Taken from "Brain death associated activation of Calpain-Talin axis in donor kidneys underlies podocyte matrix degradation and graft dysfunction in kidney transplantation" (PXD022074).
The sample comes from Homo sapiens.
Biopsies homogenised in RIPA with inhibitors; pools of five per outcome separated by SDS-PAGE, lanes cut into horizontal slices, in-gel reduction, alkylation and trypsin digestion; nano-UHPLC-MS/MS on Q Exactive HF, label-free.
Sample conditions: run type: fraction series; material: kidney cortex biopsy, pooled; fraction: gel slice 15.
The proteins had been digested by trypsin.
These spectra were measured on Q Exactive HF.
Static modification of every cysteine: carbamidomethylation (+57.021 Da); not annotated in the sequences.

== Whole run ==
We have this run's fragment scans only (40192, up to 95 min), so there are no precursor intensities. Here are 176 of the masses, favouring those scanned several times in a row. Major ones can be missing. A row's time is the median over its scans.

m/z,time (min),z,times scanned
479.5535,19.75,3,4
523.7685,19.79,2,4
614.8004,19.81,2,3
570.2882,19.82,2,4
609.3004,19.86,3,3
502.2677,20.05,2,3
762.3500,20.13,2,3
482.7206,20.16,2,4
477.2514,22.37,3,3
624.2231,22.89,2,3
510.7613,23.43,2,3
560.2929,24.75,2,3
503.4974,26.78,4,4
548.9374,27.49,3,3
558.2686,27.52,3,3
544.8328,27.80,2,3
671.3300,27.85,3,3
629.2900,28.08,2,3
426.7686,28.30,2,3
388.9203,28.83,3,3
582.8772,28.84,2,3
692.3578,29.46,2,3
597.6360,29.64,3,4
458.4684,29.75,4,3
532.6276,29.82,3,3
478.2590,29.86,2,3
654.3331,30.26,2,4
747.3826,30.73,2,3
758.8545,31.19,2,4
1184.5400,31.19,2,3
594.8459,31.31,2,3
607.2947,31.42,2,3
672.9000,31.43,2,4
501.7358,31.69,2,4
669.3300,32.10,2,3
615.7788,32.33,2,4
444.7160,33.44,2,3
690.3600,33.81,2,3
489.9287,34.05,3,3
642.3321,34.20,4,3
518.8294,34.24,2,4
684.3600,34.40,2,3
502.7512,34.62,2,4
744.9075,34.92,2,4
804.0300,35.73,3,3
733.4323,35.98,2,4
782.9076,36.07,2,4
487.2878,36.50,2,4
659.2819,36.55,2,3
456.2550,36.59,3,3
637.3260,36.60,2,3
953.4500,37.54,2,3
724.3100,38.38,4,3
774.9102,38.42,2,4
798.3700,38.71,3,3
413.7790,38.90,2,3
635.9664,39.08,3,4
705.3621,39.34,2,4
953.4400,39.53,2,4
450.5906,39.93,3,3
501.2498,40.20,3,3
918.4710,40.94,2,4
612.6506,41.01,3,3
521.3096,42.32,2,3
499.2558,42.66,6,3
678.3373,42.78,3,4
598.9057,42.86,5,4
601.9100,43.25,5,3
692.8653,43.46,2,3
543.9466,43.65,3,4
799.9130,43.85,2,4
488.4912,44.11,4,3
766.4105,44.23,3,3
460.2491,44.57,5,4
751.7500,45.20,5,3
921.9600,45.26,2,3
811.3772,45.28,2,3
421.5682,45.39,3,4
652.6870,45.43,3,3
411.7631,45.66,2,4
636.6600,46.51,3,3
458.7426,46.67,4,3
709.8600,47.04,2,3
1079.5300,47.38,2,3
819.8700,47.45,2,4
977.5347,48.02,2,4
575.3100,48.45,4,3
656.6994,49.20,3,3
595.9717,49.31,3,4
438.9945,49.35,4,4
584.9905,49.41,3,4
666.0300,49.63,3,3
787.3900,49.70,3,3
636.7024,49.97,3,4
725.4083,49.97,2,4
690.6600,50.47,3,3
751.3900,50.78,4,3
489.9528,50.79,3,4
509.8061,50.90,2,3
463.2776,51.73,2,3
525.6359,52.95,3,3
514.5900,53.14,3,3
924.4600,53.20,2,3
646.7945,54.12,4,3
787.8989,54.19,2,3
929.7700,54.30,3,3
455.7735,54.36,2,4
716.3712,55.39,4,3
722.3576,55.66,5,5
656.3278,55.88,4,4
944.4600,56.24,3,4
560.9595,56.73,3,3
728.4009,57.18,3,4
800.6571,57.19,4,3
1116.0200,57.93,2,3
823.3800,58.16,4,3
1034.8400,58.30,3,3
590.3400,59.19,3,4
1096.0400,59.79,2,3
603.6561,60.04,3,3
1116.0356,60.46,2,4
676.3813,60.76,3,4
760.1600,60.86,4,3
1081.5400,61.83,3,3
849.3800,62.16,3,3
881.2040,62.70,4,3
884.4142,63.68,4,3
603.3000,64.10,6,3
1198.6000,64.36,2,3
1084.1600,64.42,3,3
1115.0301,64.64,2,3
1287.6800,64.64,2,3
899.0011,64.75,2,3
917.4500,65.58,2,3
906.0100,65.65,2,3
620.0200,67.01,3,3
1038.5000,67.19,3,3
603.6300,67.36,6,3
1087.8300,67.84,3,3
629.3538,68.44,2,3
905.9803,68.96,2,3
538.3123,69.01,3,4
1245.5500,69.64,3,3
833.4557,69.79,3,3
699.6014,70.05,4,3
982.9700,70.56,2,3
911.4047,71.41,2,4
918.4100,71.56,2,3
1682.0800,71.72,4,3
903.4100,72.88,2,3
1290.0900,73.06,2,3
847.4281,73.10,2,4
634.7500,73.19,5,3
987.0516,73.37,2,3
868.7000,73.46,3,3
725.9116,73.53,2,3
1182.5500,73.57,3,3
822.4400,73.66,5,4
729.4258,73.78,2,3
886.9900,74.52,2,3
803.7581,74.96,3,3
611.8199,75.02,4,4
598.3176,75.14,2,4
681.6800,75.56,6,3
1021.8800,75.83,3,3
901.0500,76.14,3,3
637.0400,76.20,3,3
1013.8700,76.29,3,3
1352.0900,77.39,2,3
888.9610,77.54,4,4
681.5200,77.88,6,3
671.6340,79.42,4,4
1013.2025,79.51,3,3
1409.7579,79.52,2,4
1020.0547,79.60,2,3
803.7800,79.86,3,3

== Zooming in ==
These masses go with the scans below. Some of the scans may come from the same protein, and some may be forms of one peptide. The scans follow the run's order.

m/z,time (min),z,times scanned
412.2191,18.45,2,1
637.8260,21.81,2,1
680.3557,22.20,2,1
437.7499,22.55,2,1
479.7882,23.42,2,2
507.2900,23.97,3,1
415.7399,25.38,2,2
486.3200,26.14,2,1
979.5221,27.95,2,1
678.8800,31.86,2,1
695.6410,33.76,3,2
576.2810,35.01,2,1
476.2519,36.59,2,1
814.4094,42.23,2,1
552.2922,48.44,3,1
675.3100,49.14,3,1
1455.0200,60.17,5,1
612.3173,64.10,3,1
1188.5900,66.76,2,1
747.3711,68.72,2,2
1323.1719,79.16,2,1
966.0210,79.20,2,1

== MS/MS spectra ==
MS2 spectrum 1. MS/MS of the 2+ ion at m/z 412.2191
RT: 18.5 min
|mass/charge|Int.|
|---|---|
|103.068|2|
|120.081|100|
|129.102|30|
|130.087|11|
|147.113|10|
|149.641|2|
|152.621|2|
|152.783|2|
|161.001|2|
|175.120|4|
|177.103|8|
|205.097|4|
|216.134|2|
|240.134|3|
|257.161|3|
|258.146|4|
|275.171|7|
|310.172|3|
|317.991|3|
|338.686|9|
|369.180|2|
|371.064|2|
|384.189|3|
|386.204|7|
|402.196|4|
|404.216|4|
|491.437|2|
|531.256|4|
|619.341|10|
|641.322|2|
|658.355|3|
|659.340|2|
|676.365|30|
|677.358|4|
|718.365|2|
Hits: {"FGSKEQK": "confident"}
Source protein: Short-chain specific acyl-CoA dehydrogenase, mitochondrial (ACADS, P16219) (or a close relative)
Assigned peaks: 120.081 [imm(F)], 129.102 [y1-H2O], 130.087 [y1-NH3], 147.113 [y1], 177.103 [a2], 205.097 [b2], 216.134 [internal-SK], 257.161 [y2-H2O], 258.146 [y2-NH3], 275.171 [y2], 310.172 [y5²⁺], 338.686 [y6²⁺], 386.204 [y3-H2O], 402.196 [internal-GSKE], 404.216 [y3], 531.256 [b5-H2O], 619.341 [y5], 658.355 [y6-H2O], 659.340 [y6-NH3], 676.365 [y6]

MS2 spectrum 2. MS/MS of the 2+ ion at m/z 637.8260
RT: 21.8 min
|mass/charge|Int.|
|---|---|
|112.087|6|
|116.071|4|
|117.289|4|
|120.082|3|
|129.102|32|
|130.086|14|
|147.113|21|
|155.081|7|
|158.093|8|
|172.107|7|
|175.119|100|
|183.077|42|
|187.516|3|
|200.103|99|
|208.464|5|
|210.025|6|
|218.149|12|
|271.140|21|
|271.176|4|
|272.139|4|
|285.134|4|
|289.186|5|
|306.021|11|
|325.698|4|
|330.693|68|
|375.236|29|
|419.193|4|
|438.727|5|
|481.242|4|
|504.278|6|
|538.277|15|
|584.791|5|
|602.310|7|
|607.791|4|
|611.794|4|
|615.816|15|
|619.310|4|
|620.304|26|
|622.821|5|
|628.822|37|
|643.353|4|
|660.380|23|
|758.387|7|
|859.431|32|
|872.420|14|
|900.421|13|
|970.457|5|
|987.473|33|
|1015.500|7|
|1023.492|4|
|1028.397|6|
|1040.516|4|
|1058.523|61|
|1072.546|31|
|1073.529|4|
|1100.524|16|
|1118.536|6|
Hits: {"AQAQTDRESLR": "confident"}
Source protein: HLA class I histocompatibility antigen, B alpha chain (HLA-B, P01889)
Assigned peaks: 112.087 [imm(R-NH3)], 158.093 [y1-NH3], 172.107 [a2], 175.119 [y1], 183.077 [b2-NH3], 200.103 [b2], 271.140 [b3], 271.176 [y2-NH3], 330.693 [y5²⁺], 375.236 [y3], 438.727 [y7²⁺], 504.278 [y4], 538.277 [y9²⁺], 602.310 [y10²⁺], 628.822 [parent-H2O²⁺], 643.353 [y5-NH3], 660.380 [y5], 758.387 [y6-NH3], 859.431 [y7-NH3], 872.420 [a8], 900.421 [b8], 1058.523 [y9-NH3], 1072.546 [a10], 1100.524 [b10]

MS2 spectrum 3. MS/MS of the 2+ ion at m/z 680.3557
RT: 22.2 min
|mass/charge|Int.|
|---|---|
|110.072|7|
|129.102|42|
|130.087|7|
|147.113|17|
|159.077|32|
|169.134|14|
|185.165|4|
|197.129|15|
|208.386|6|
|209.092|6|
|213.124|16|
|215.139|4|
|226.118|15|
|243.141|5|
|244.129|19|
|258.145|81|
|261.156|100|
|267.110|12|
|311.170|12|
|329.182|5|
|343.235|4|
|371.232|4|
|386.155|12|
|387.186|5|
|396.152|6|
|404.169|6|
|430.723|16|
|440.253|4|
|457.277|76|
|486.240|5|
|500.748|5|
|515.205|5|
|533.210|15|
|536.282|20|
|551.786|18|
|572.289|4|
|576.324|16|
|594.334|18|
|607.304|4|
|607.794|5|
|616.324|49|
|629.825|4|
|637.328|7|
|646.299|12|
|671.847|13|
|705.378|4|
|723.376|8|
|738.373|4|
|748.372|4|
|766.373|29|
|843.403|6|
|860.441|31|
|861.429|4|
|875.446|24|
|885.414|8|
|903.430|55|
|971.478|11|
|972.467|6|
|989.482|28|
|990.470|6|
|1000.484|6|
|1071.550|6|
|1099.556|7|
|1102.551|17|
Hits: {"TGVIEHEHPVNK": "confident"}
Source protein: Disabled homolog 2 (DAB2, P98082)
Assigned peaks: 110.072 [imm(H)], 129.102 [y1-H2O], 130.087 [y1-NH3], 147.113 [y1], 159.077 [b2], 169.134 [internal-PV-CO], 197.129 [internal-PV], 244.129 [y2-NH3], 258.145 [b3], 261.156 [y2], 267.110 [internal-EH], 311.170 [internal-PVN], 343.235 [a4], 371.232 [b4], 386.155 [internal-HEH-H2O], 396.152 [internal-EHE], 404.169 [internal-HEH], 430.723 [y7²⁺], 440.253 [y4-NH3], 457.277 [y4], 486.240 [y8-H2O²⁺], 500.748 [b9²⁺], 533.210 [internal-EHEH], 551.786 [y9²⁺], 594.334 [y5], 607.304 [b11²⁺], 629.825 [y11²⁺], 637.328 [b6], 671.847 [parent-NH3²⁺], 723.376 [y6], 748.372 [b7-H2O], 766.373 [b7], 843.403 [y7-NH3], 860.441 [y7], 885.414 [b8-H2O], 903.430 [b8], 971.478 [y8-H2O], 989.482 [y8], 1000.484 [b9], 1099.556 [b10], 1102.551 [y9]

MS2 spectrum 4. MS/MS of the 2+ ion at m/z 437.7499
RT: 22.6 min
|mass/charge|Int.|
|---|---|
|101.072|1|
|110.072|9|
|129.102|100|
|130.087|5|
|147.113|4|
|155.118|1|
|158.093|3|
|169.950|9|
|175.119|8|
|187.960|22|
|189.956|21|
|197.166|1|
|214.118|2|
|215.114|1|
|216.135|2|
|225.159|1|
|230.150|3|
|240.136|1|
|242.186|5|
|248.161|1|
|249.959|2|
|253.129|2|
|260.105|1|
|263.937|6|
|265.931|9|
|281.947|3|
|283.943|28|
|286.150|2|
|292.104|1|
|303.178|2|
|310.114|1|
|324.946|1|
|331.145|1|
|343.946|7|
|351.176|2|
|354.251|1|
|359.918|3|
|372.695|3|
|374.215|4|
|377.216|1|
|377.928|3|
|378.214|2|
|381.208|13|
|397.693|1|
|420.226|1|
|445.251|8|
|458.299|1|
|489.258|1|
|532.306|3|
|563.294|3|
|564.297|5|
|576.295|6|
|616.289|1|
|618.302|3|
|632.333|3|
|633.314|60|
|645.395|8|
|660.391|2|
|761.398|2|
Hits: {"LKGMAAAGR": "confident"}
Source protein: Disabled homolog 2 (DAB2, P98082)
Assigned peaks: 158.093 [y1-NH3], 175.119 [y1], 214.118 [internal-AAA], 215.114 [y2-NH3], 225.159 [b2-NH3], 242.186 [b2], 260.105 [internal-GMA], 286.150 [y3-NH3], 303.178 [y3], 331.145 [internal-GMAA], 372.695 [y8-NH3²⁺], 374.215 [y4], 381.208 [y8²⁺], 445.251 [y5], 576.295 [y6], 616.289 [y7-NH3], 633.314 [y7]

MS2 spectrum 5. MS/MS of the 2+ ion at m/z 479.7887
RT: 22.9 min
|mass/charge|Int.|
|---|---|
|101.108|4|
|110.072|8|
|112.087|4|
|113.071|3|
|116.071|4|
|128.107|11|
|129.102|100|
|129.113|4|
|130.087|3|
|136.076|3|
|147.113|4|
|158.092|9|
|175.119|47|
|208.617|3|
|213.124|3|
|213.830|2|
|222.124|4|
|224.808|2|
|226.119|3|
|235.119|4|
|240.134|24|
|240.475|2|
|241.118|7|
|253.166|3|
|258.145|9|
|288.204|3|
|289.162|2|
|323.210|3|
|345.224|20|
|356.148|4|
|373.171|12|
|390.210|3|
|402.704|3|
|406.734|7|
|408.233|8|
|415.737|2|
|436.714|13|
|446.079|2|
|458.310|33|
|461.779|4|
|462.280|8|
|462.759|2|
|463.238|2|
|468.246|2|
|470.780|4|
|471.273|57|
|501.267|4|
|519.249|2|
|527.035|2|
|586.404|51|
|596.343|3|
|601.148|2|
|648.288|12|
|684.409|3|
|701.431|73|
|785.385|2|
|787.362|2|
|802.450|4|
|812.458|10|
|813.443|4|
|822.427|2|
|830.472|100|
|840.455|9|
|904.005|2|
Hits: {"KEDKLGIR": "confident"}
Source protein: Short-chain specific acyl-CoA dehydrogenase, mitochondrial (ACADS, P16219)
Assigned peaks: 101.108 [a1], 112.087 [imm(R-NH3)], 129.113 [imm(R)], 158.092 [y1-NH3], 175.119 [y1], 240.134 [b2-H2O], 241.118 [b2-NH3], 258.145 [b2], 288.204 [y2], 345.224 [y3], 356.148 [b3-NH3], 373.171 [b3], 406.734 [y7-H2O²⁺], 415.737 [y7²⁺], 458.310 [y4], 470.780 [parent-H2O²⁺], 471.273 [parent-NH3²⁺], 501.267 [b4], 586.404 [y5], 596.343 [b5-H2O], 684.409 [y6-NH3], 701.431 [y6], 812.458 [y7-H2O], 813.443 [y7-NH3], 830.472 [y7]

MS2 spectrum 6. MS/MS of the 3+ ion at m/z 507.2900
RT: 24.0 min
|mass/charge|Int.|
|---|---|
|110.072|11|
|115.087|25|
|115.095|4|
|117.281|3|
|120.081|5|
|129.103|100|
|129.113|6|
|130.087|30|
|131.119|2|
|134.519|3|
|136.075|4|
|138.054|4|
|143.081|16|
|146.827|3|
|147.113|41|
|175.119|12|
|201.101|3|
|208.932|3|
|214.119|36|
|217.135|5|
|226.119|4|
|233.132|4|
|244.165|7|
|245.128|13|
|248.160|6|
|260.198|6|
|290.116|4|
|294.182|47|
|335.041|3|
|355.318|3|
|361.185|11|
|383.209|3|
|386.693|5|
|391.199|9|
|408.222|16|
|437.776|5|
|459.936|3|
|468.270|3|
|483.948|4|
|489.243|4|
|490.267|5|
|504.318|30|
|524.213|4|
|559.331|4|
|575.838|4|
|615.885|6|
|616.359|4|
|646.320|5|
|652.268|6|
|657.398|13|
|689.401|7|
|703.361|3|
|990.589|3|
Hits: {"AAM[Oxidation]LKDNKKPFIK": "probable"}
Source protein: Short-chain specific acyl-CoA dehydrogenase, mitochondrial (ACADS, P16219)
Assigned peaks: 115.087 [a2], 120.081 [imm(F)], 129.103 [y1-H2O], 130.087 [y1-NH3], 143.081 [b2], 147.113 [y1], 226.119 [b3-CH4SO], 260.198 [y2], 290.116 [b3], 437.776 [y7²⁺], 459.936 [y11³⁺], 504.318 [y4], 559.331 [y9²⁺], 615.885 [y10²⁺], 646.320 [b6], 657.398 [y11-CH4SO²⁺], 689.401 [y11²⁺]

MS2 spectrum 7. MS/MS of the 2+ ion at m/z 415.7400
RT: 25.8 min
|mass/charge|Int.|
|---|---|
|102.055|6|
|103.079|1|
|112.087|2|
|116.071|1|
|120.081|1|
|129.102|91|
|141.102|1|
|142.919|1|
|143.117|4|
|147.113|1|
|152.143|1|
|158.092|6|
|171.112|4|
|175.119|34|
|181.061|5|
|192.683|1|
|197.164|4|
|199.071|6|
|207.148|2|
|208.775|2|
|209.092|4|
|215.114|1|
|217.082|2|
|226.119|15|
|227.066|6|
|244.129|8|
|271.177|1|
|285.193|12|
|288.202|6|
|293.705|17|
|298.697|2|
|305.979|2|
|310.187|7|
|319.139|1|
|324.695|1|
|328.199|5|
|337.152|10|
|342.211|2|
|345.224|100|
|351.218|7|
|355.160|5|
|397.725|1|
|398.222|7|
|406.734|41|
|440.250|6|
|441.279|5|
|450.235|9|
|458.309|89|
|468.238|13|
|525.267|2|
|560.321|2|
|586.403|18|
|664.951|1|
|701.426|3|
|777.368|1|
Compared with scan 5, this peptide measures about 128.10 Da lighter. Shared peaks include scan 5's y1, y2, y3, y4, y5 and y6.
Hits: {"EDKLGIR": "confident"}
Source protein: Short-chain specific acyl-CoA dehydrogenase, mitochondrial (ACADS, P16219) (or a close relative)
Assigned peaks: 102.055 [a1], 112.087 [imm(R-NH3)], 143.117 [internal-LG-CO], 158.092 [y1-NH3], 171.112 [internal-LG], 175.119 [y1], 217.082 [a2], 227.066 [b2-H2O], 244.129 [internal-DK], 271.177 [y2-NH3], 285.193 [y5-NH3²⁺], 288.202 [y2], 293.705 [y5²⁺], 328.199 [y3-NH3], 342.211 [y6-H2O²⁺], 345.224 [y3], 351.218 [y6²⁺], 355.160 [b3-H2O], 406.734 [parent-H2O²⁺], 441.279 [y4-NH3], 458.309 [y4], 525.267 [b5-H2O], 586.403 [y5], 701.426 [y6]

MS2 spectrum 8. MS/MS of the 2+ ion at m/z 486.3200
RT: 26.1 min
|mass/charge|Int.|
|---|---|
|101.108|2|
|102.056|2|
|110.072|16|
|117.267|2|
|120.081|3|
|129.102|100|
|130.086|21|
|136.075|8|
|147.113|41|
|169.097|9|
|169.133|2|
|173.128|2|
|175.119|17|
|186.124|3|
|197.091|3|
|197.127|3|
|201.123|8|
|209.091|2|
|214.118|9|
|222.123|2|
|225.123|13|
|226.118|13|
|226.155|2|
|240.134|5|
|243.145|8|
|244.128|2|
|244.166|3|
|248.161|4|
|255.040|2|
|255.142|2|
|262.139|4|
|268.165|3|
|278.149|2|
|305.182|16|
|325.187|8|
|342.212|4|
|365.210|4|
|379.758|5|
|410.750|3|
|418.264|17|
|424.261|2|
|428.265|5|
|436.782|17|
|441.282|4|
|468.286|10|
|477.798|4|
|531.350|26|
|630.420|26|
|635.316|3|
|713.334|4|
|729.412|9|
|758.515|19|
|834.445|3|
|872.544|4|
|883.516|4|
Hits: {"VNKVIIGTK": "probable"}
Source protein: Translation initiation factor eIF2B subunit beta (EIF2B2, P49770)
Assigned peaks: 101.108 [imm(K)], 129.102 [y1-H2O], 130.086 [y1-NH3], 147.113 [y1], 186.124 [a2], 197.091 [b2-NH3], 201.123 [y4-NH3²⁺], 214.118 [b2], 243.145 [internal-NK], 248.161 [y2], 305.182 [y3], 325.187 [b3-NH3], 342.212 [b3], 379.758 [y7²⁺], 418.264 [y4], 424.261 [b4-NH3], 428.265 [y8-NH3²⁺], 436.782 [y8²⁺], 441.282 [b4], 477.798 [parent-NH3²⁺], 531.350 [y5], 630.420 [y6], 758.515 [y7], 872.544 [y8]

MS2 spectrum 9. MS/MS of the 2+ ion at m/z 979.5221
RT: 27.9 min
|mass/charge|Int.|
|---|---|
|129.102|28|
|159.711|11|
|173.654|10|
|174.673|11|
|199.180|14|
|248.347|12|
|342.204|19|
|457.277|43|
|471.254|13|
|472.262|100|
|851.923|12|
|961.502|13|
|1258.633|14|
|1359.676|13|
Hits: {"IIDEKTGVIEHEHPVNK": "probable"}
Source protein: Disabled homolog 2 (DAB2, P98082)
Assigned peaks: 129.102 [y1-H2O], 199.180 [a2], 342.204 [b3], 457.277 [y4], 471.254 [b4], 1258.633 [y11], 1359.676 [y12]

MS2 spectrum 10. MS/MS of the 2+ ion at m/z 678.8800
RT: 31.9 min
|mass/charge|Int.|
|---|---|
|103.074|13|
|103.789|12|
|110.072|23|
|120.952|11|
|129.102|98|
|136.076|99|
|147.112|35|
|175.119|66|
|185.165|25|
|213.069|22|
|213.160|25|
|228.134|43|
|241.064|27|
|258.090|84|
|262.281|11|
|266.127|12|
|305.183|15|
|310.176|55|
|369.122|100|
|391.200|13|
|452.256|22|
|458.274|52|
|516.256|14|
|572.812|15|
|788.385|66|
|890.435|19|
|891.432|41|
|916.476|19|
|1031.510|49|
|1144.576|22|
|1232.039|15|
Hits: {"VLLDKSNEPSVR": "confident"}
Source protein: Protein arginine methyltransferase NDUFAF7, mitochondrial (NDUFAF7, Q7L592)
Assigned peaks: 175.119 [y1], 185.165 [a2], 213.160 [b2], 458.274 [y4], 516.256 [y9²⁺], 572.812 [y10²⁺], 788.385 [y7], 916.476 [y8], 1031.510 [y9], 1144.576 [y10]

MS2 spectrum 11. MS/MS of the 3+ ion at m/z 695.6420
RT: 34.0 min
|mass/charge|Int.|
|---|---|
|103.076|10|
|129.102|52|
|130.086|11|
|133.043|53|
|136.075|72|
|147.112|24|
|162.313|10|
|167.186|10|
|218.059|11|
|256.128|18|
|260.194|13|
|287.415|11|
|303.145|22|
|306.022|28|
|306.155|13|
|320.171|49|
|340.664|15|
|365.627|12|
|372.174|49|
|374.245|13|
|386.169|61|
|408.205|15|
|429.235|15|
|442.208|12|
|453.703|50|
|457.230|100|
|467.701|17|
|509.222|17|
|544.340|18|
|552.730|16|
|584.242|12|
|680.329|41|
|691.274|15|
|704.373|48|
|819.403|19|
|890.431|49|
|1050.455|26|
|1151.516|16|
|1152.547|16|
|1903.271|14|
Hits: {"YRHPGCYTCADCGLNLK": "confident"}
Source protein: PDZ and LIM domain protein 2 (PDLIM2, Q96JY6)
Assigned peaks: 129.102 [y1-H2O], 130.086 [y1-NH3], 133.043 [imm(C(cam))], 136.075 [imm(Y)], 147.112 [y1], 218.059 [internal-GC], 260.194 [y2], 303.145 [b2-NH3], 306.155 [b5²⁺], 320.171 [b2], 374.245 [y3], 386.169 [b6²⁺], 429.235 [a3], 457.230 [b3], 467.701 [b7²⁺], 509.222 [b8-H2O²⁺], 544.340 [y5], 691.274 [b11²⁺], 704.373 [y6], 819.403 [y7], 890.431 [y8], 1050.455 [y9], 1151.516 [y10]

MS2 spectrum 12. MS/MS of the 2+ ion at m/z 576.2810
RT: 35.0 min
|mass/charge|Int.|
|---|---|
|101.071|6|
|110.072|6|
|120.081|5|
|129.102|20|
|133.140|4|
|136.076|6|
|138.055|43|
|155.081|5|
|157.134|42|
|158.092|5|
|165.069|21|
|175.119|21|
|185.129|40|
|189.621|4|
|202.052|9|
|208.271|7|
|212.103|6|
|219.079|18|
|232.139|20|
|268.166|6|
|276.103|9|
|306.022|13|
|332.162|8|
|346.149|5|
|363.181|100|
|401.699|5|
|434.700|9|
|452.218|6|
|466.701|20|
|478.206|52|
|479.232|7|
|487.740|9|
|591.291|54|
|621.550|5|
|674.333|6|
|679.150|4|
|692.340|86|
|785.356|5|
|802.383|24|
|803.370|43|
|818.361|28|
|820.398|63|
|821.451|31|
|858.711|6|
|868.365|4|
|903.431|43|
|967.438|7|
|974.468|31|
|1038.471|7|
Hits: {"IAM[Oxidation]QTLDMGR": "confident"}
Source protein: Short-chain specific acyl-CoA dehydrogenase, mitochondrial (ACADS, P16219)
Assigned peaks: 101.071 [imm(Q)], 157.134 [a2], 158.092 [y1-NH3], 175.119 [y1], 185.129 [b2], 219.079 [internal-AM[Oxidation]], 232.139 [y2], 268.166 [b3-CH4SO], 276.103 [internal-M[Oxidation]Q], 332.162 [b3], 363.181 [y3], 401.699 [y7-H2O²⁺], 478.206 [y4], 591.291 [y5], 674.333 [y6-H2O], 692.340 [y6], 802.383 [y7-H2O], 803.370 [y7-NH3], 820.398 [y7], 903.431 [y8-CH4SO], 967.438 [y8], 974.468 [y9-CH4SO], 1038.471 [y9]

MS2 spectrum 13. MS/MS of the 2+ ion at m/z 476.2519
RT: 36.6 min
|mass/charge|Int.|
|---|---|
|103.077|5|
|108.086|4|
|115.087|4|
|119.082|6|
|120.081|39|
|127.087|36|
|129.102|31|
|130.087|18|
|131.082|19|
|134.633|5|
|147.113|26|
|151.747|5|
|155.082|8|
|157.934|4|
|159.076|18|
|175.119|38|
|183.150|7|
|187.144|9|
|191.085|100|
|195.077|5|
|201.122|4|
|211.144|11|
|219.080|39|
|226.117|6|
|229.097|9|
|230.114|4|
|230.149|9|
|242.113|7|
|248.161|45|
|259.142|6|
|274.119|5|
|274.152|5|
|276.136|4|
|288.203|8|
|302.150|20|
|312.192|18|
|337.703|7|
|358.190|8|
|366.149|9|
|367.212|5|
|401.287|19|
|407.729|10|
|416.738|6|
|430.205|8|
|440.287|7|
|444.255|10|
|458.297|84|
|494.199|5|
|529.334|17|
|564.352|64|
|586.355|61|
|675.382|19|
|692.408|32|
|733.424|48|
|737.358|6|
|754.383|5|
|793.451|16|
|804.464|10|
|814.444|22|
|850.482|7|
Hits: {"M[Oxidation]AFGAPLTK": "confident"}
Source protein: Short-chain specific acyl-CoA dehydrogenase, mitochondrial (ACADS, P16219)
Assigned peaks: 120.081 [imm(F)], 129.102 [y1-H2O], 130.087 [y1-NH3], 147.113 [y1], 155.082 [b2-CH4SO], 183.150 [internal-PL-CO], 191.085 [a2], 211.144 [internal-PL], 219.080 [b2], 226.117 [internal-GAP], 230.149 [y2-H2O], 248.161 [y2], 276.136 [internal-AFG], 302.150 [b3-CH4SO], 312.192 [internal-PLT], 366.149 [b3], 367.212 [y7²⁺], 440.287 [y4-H2O], 444.255 [parent-CH4SO²⁺], 458.297 [y4], 529.334 [y5], 586.355 [y6], 733.424 [y7], 804.464 [y8]

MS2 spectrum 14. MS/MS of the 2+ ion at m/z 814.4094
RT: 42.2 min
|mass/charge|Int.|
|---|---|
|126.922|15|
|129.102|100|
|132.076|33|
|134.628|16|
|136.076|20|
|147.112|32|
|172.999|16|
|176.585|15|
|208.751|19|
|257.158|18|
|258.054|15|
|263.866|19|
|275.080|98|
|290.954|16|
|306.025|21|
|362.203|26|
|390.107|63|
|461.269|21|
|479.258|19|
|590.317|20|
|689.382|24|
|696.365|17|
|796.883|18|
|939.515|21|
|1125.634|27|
Hits: {"NCDISVHLVEVSQK": "confident"}
Source protein: Protein arginine methyltransferase NDUFAF7, mitochondrial (NDUFAF7, Q7L592)
Assigned peaks: 129.102 [y1-H2O], 147.112 [y1], 258.054 [b2-NH3], 275.080 [b2], 362.203 [y3], 390.107 [b3], 461.269 [y4], 479.258 [internal-HLVE], 590.317 [y5], 689.382 [y6], 939.515 [y8], 1125.634 [y10]

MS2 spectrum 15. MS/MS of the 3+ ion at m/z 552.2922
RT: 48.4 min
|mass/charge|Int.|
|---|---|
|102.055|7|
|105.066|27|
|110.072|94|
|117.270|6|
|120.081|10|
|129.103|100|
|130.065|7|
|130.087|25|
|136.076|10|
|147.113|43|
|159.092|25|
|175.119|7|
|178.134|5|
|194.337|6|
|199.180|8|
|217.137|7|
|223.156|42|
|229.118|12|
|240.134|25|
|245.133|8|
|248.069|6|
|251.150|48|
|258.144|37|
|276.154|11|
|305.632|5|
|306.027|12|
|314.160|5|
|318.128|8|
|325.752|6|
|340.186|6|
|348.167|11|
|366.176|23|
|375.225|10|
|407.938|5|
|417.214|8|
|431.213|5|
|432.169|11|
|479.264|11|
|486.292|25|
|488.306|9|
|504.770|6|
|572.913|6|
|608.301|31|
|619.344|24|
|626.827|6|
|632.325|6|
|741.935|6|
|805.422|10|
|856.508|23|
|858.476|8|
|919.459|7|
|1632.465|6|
Hits: {"HLDLEKNWMLVEK": "confident"}
Source protein: Adenosine kinase (ADK, P55263)
Assigned peaks: 102.055 [imm(E)], 110.072 [imm(H)], 129.103 [y1-H2O], 130.087 [y1-NH3], 147.113 [y1], 159.092 [imm(W)], 217.137 [internal-ML-CO], 223.156 [a2], 229.118 [internal-LD], 240.134 [b4²⁺], 245.133 [internal-ML], 251.150 [b2], 258.144 [y2-H2O], 276.154 [y2], 318.128 [internal-WM], 348.167 [b3-H2O], 366.176 [b3], 375.225 [y3], 417.214 [b7-NH3²⁺], 431.213 [internal-WML], 432.169 [internal-NWM], 479.264 [b4], 488.306 [y4], 608.301 [b5], 619.344 [y5], 805.422 [y6], 919.459 [y7]

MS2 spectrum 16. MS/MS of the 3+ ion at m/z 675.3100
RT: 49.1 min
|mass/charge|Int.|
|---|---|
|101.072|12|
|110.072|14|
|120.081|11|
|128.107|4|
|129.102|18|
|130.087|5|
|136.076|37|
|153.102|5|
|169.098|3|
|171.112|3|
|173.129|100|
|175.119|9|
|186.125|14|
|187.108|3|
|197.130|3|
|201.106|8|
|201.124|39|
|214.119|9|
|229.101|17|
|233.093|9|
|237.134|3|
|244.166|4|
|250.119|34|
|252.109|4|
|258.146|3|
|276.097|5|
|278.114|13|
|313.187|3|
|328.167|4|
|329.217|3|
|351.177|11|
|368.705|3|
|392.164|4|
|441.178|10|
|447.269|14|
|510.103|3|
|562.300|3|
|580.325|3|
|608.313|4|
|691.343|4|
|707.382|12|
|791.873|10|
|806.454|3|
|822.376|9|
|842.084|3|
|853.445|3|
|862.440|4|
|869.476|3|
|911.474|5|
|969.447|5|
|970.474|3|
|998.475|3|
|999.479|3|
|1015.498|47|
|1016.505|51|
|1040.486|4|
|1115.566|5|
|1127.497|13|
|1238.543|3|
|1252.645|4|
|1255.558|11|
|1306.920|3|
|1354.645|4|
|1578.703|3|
Hits: {"NYYPMVQSAFMEDGKSR picked at isotope +1": "confident"}
Source protein: Epididymis-specific alpha-mannosidase (MAN2B2, Q9Y2E5)
Assigned peaks: 101.072 [imm(Q)], 120.081 [imm(F)], 136.076 [imm(Y)], 175.119 [y1], 250.119 [a2], 278.114 [b2], 328.167 [internal-PMV], 392.164 [internal-YPM], 441.178 [b3], 447.269 [y4], 562.300 [y5], 691.343 [y6], 791.873 [y14²⁺], 822.376 [y7], 969.447 [y8], 1040.486 [y9], 1238.543 [y11-NH3], 1354.645 [y12]

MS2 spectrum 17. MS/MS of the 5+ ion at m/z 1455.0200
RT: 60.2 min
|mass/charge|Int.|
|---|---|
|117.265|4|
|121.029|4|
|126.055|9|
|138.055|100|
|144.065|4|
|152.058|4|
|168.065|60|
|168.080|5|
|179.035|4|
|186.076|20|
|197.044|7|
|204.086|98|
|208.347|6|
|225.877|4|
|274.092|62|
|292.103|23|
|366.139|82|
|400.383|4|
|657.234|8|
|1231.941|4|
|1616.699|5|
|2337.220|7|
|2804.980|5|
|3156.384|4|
Hits: no reliable match

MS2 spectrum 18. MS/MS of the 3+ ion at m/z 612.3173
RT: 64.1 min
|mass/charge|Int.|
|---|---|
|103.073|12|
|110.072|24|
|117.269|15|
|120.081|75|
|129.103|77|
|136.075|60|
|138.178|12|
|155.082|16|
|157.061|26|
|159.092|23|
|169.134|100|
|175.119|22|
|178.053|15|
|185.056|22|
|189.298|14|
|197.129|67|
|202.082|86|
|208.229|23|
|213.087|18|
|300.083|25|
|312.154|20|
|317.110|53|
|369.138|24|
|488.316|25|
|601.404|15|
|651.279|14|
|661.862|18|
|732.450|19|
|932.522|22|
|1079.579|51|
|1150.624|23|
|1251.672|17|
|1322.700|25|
Hits: {"SNDPVATAFAEMLKVNK": "confident"}
Source protein: Tropomodulin-3 (TMOD3, Q9NYL9)
Assigned peaks: 120.081 [imm(F)], 129.103 [y1-H2O], 169.134 [internal-PV-CO], 185.056 [b2-NH3], 197.129 [internal-PV], 202.082 [b2], 213.087 [internal-DP], 300.083 [b3-NH3], 312.154 [internal-DPV], 317.110 [b3], 488.316 [y4], 601.404 [y5], 661.862 [y12²⁺], 732.450 [y6], 932.522 [y8], 1079.579 [y9], 1150.624 [y10], 1251.672 [y11], 1322.700 [y12]

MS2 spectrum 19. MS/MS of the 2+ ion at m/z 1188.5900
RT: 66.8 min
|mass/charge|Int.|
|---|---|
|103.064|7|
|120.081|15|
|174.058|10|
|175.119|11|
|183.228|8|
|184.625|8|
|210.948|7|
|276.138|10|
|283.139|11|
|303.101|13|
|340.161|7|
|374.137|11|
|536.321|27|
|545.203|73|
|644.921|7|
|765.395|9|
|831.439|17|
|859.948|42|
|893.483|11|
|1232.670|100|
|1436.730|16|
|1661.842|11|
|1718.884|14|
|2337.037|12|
Hits: {"[Acetyl]-MEANGLGPQGFPELKNDTFLR": "confident"}
Source protein: Uroporphyrinogen decarboxylase (UROD, P06132)
Assigned peaks: 120.081 [imm(F)], 174.058 [b1], 175.119 [y1], 283.139 [internal-GPQ], 303.101 [b2], 340.161 [internal-GPQG], 374.137 [b3], 536.321 [y4], 545.203 [b5], 765.395 [y6], 831.439 [y14²⁺], 859.948 [y15²⁺], 893.483 [y7], 1232.670 [y10], 1436.730 [y12], 1661.842 [y14], 1718.884 [y15]

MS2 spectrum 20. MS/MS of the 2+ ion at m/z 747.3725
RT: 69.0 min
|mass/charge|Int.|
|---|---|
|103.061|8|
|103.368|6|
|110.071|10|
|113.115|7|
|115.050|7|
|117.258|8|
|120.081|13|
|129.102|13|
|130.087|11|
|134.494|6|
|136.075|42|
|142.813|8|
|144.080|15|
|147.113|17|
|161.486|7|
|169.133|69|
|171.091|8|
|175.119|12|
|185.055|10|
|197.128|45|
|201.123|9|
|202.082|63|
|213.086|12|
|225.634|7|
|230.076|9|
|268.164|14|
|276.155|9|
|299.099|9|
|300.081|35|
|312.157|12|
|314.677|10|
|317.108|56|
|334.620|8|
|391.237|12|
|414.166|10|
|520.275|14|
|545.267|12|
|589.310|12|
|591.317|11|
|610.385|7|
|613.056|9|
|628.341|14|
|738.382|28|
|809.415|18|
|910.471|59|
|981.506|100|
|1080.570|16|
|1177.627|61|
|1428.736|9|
Against scan 18, this peptide measures about 341.20 Da lighter. Recurring here: scan 18's b2 and b3. Shifted by that mass: scan 18's y4 to 147.113 (y1 here), y8 to 591.317 (y5 here), y9 to 738.382 (y6 here), y10 to 809.415 (y7 here), y11 to 910.471 (y8 here).
Hits: {"SNDPVATAFAEMLK": "confident"}
Source protein: Tropomodulin-3 (TMOD3, Q9NYL9)
Assigned peaks: 120.081 [imm(F)], 129.102 [y1-H2O], 130.087 [y1-NH3], 147.113 [y1], 169.133 [internal-PV-CO], 185.055 [b2-NH3], 197.128 [internal-PV], 202.082 [b2], 213.086 [internal-DP], 230.076 [internal-ND], 268.164 [internal-PVA], 299.099 [b3-H2O], 300.081 [b3-NH3], 312.157 [internal-DPV], 317.108 [b3], 391.237 [y3], 414.166 [b4], 520.275 [y4], 589.310 [y11²⁺], 591.317 [y5], 738.382 [y6], 809.415 [y7], 910.471 [y8], 981.506 [y9], 1080.570 [y10], 1177.627 [y11]

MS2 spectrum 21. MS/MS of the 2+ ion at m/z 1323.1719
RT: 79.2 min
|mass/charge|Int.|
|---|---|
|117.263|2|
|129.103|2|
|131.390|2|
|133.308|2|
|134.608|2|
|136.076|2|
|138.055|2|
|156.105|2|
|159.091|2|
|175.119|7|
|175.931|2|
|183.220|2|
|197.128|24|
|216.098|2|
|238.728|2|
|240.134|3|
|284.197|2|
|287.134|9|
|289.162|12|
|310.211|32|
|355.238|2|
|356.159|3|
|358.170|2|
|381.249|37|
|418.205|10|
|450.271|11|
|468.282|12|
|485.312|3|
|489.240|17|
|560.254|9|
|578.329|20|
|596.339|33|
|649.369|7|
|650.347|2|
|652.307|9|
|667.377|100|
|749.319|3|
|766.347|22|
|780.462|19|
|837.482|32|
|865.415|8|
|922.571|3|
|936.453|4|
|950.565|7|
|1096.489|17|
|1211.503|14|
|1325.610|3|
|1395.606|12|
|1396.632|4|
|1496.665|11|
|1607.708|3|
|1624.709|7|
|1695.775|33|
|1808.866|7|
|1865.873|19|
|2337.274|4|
Hits: {"[Delta:H(2)C(2)]-IGIASQALGIAQTALDCAVNYAENR": "probable"}
Source protein: Short-chain specific acyl-CoA dehydrogenase, mitochondrial (ACADS, P16219)
Assigned peaks: 136.076 [imm(Y)], 175.119 [y1], 197.128 [b2], 216.098 [internal-SQ], 284.197 [internal-LGI], 287.134 [internal-ASQ], 289.162 [y2], 310.211 [b3], 358.170 [internal-ASQA], 381.249 [b4], 418.205 [y3], 450.271 [b5-H2O], 468.282 [b5], 489.240 [y4], 578.329 [b6-H2O], 596.339 [b6], 649.369 [b7-H2O], 650.347 [b7-NH3], 652.307 [y5], 667.377 [b7], 749.319 [y6-NH3], 766.347 [y6], 780.462 [b8], 837.482 [b9], 865.415 [y7], 922.571 [a10], 936.453 [y8], 950.565 [b10], 1096.489 [y9], 1211.503 [y10], 1496.665 [y13], 1607.708 [y14-NH3], 1695.775 [y15], 1808.866 [y16], 1865.873 [y17]

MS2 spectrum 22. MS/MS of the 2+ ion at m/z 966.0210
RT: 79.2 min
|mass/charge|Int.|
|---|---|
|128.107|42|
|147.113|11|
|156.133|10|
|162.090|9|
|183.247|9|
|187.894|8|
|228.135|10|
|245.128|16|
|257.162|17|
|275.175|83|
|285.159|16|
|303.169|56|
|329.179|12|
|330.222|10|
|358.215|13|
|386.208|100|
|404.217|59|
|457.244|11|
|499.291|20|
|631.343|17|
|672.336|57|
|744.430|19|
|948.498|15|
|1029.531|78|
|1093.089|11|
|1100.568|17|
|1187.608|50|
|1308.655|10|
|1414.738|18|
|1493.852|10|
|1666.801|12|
Hits: {"[Acetyl]-IFTLNLSAPFISQFYK": "probable"}
Source protein: Adenosine kinase (ADK, P55263)
Assigned peaks: 128.107 [a1], 147.113 [y1], 228.135 [internal-LN], 245.128 [internal-PF], 275.175 [a2], 285.159 [b2-H2O], 303.169 [b2], 329.179 [internal-TLN], 358.215 [internal-PFI], 386.208 [b3-H2O], 404.217 [b3], 457.244 [y3], 499.291 [b4-H2O], 631.343 [b5], 672.336 [y5], 744.430 [b6], 1029.531 [y8], 1100.568 [y9], 1187.608 [y10], 1414.738 [y12]

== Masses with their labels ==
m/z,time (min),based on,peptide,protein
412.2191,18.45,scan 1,FGSKEQK,ACADS (or a close relative)
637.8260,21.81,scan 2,AQAQTDRESLR,HLA-B
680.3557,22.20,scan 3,TGVIEHEHPVNK,DAB2
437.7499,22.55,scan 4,LKGMAAAGR,DAB2
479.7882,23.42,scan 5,KEDKLGIR,ACADS
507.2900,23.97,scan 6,AAM[Oxidation]LKDNKKPFIK,ACADS
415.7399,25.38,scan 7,EDKLGIR,ACADS (or a close relative)
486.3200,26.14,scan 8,VNKVIIGTK,EIF2B2
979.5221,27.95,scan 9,IIDEKTGVIEHEHPVNK,DAB2
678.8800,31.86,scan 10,VLLDKSNEPSVR,NDUFAF7
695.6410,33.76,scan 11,YRHPGCYTCADCGLNLK,PDLIM2
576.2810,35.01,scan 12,IAM[Oxidation]QTLDMGR,ACADS
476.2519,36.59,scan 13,M[Oxidation]AFGAPLTK,ACADS
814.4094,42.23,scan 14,NCDISVHLVEVSQK,NDUFAF7
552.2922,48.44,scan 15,HLDLEKNWMLVEK,ADK
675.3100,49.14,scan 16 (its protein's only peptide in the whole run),NYYPMVQSAFMEDGKSR picked at isotope +1,MAN2B2 (rests on one peptide)
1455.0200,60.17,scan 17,unknown,-
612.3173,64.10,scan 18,SNDPVATAFAEMLKVNK,TMOD3
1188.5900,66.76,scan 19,[Acetyl]-MEANGLGPQGFPELKNDTFLR,UROD
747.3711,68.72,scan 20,SNDPVATAFAEMLK,TMOD3
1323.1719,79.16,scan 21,[Delta:H(2)C(2)]-IGIASQALGIAQTALDCAVNYAENR,ACADS
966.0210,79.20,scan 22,[Acetyl]-IFTLNLSAPFISQFYK,ADK

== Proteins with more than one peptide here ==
- Scans 1, 5, 6, 7, 12, 13 and 21: 7 peptides of Short-chain specific acyl-CoA dehydrogenase, mitochondrial (ACADS, P16219). These scans cover residues 130-136, 227-234, 263-306 and 331-343 of its 412 residues. 2 of the peptides could also come from a close relative.
- Scans 3, 4 and 9: 3 peptides of Disabled homolog 2 (DAB2, P98082). These scans cover residues 76-84 and 104-120 of its 770 residues.
- Scans 10 and 14: 2 peptides of Protein arginine methyltransferase NDUFAF7, mitochondrial (NDUFAF7, Q7L592). These scans cover residues 147-160 and 371-382 of its 441 residues.
- Scans 15 and 22: 2 peptides of Adenosine kinase (ADK, P55263). These scans cover residues 166-178 and 209-224 of its 362 residues.
- Scans 18 and 20: 2 peptides of Tropomodulin-3 (TMOD3, Q9NYL9). These scans cover residues 239-255 of its 352 residues.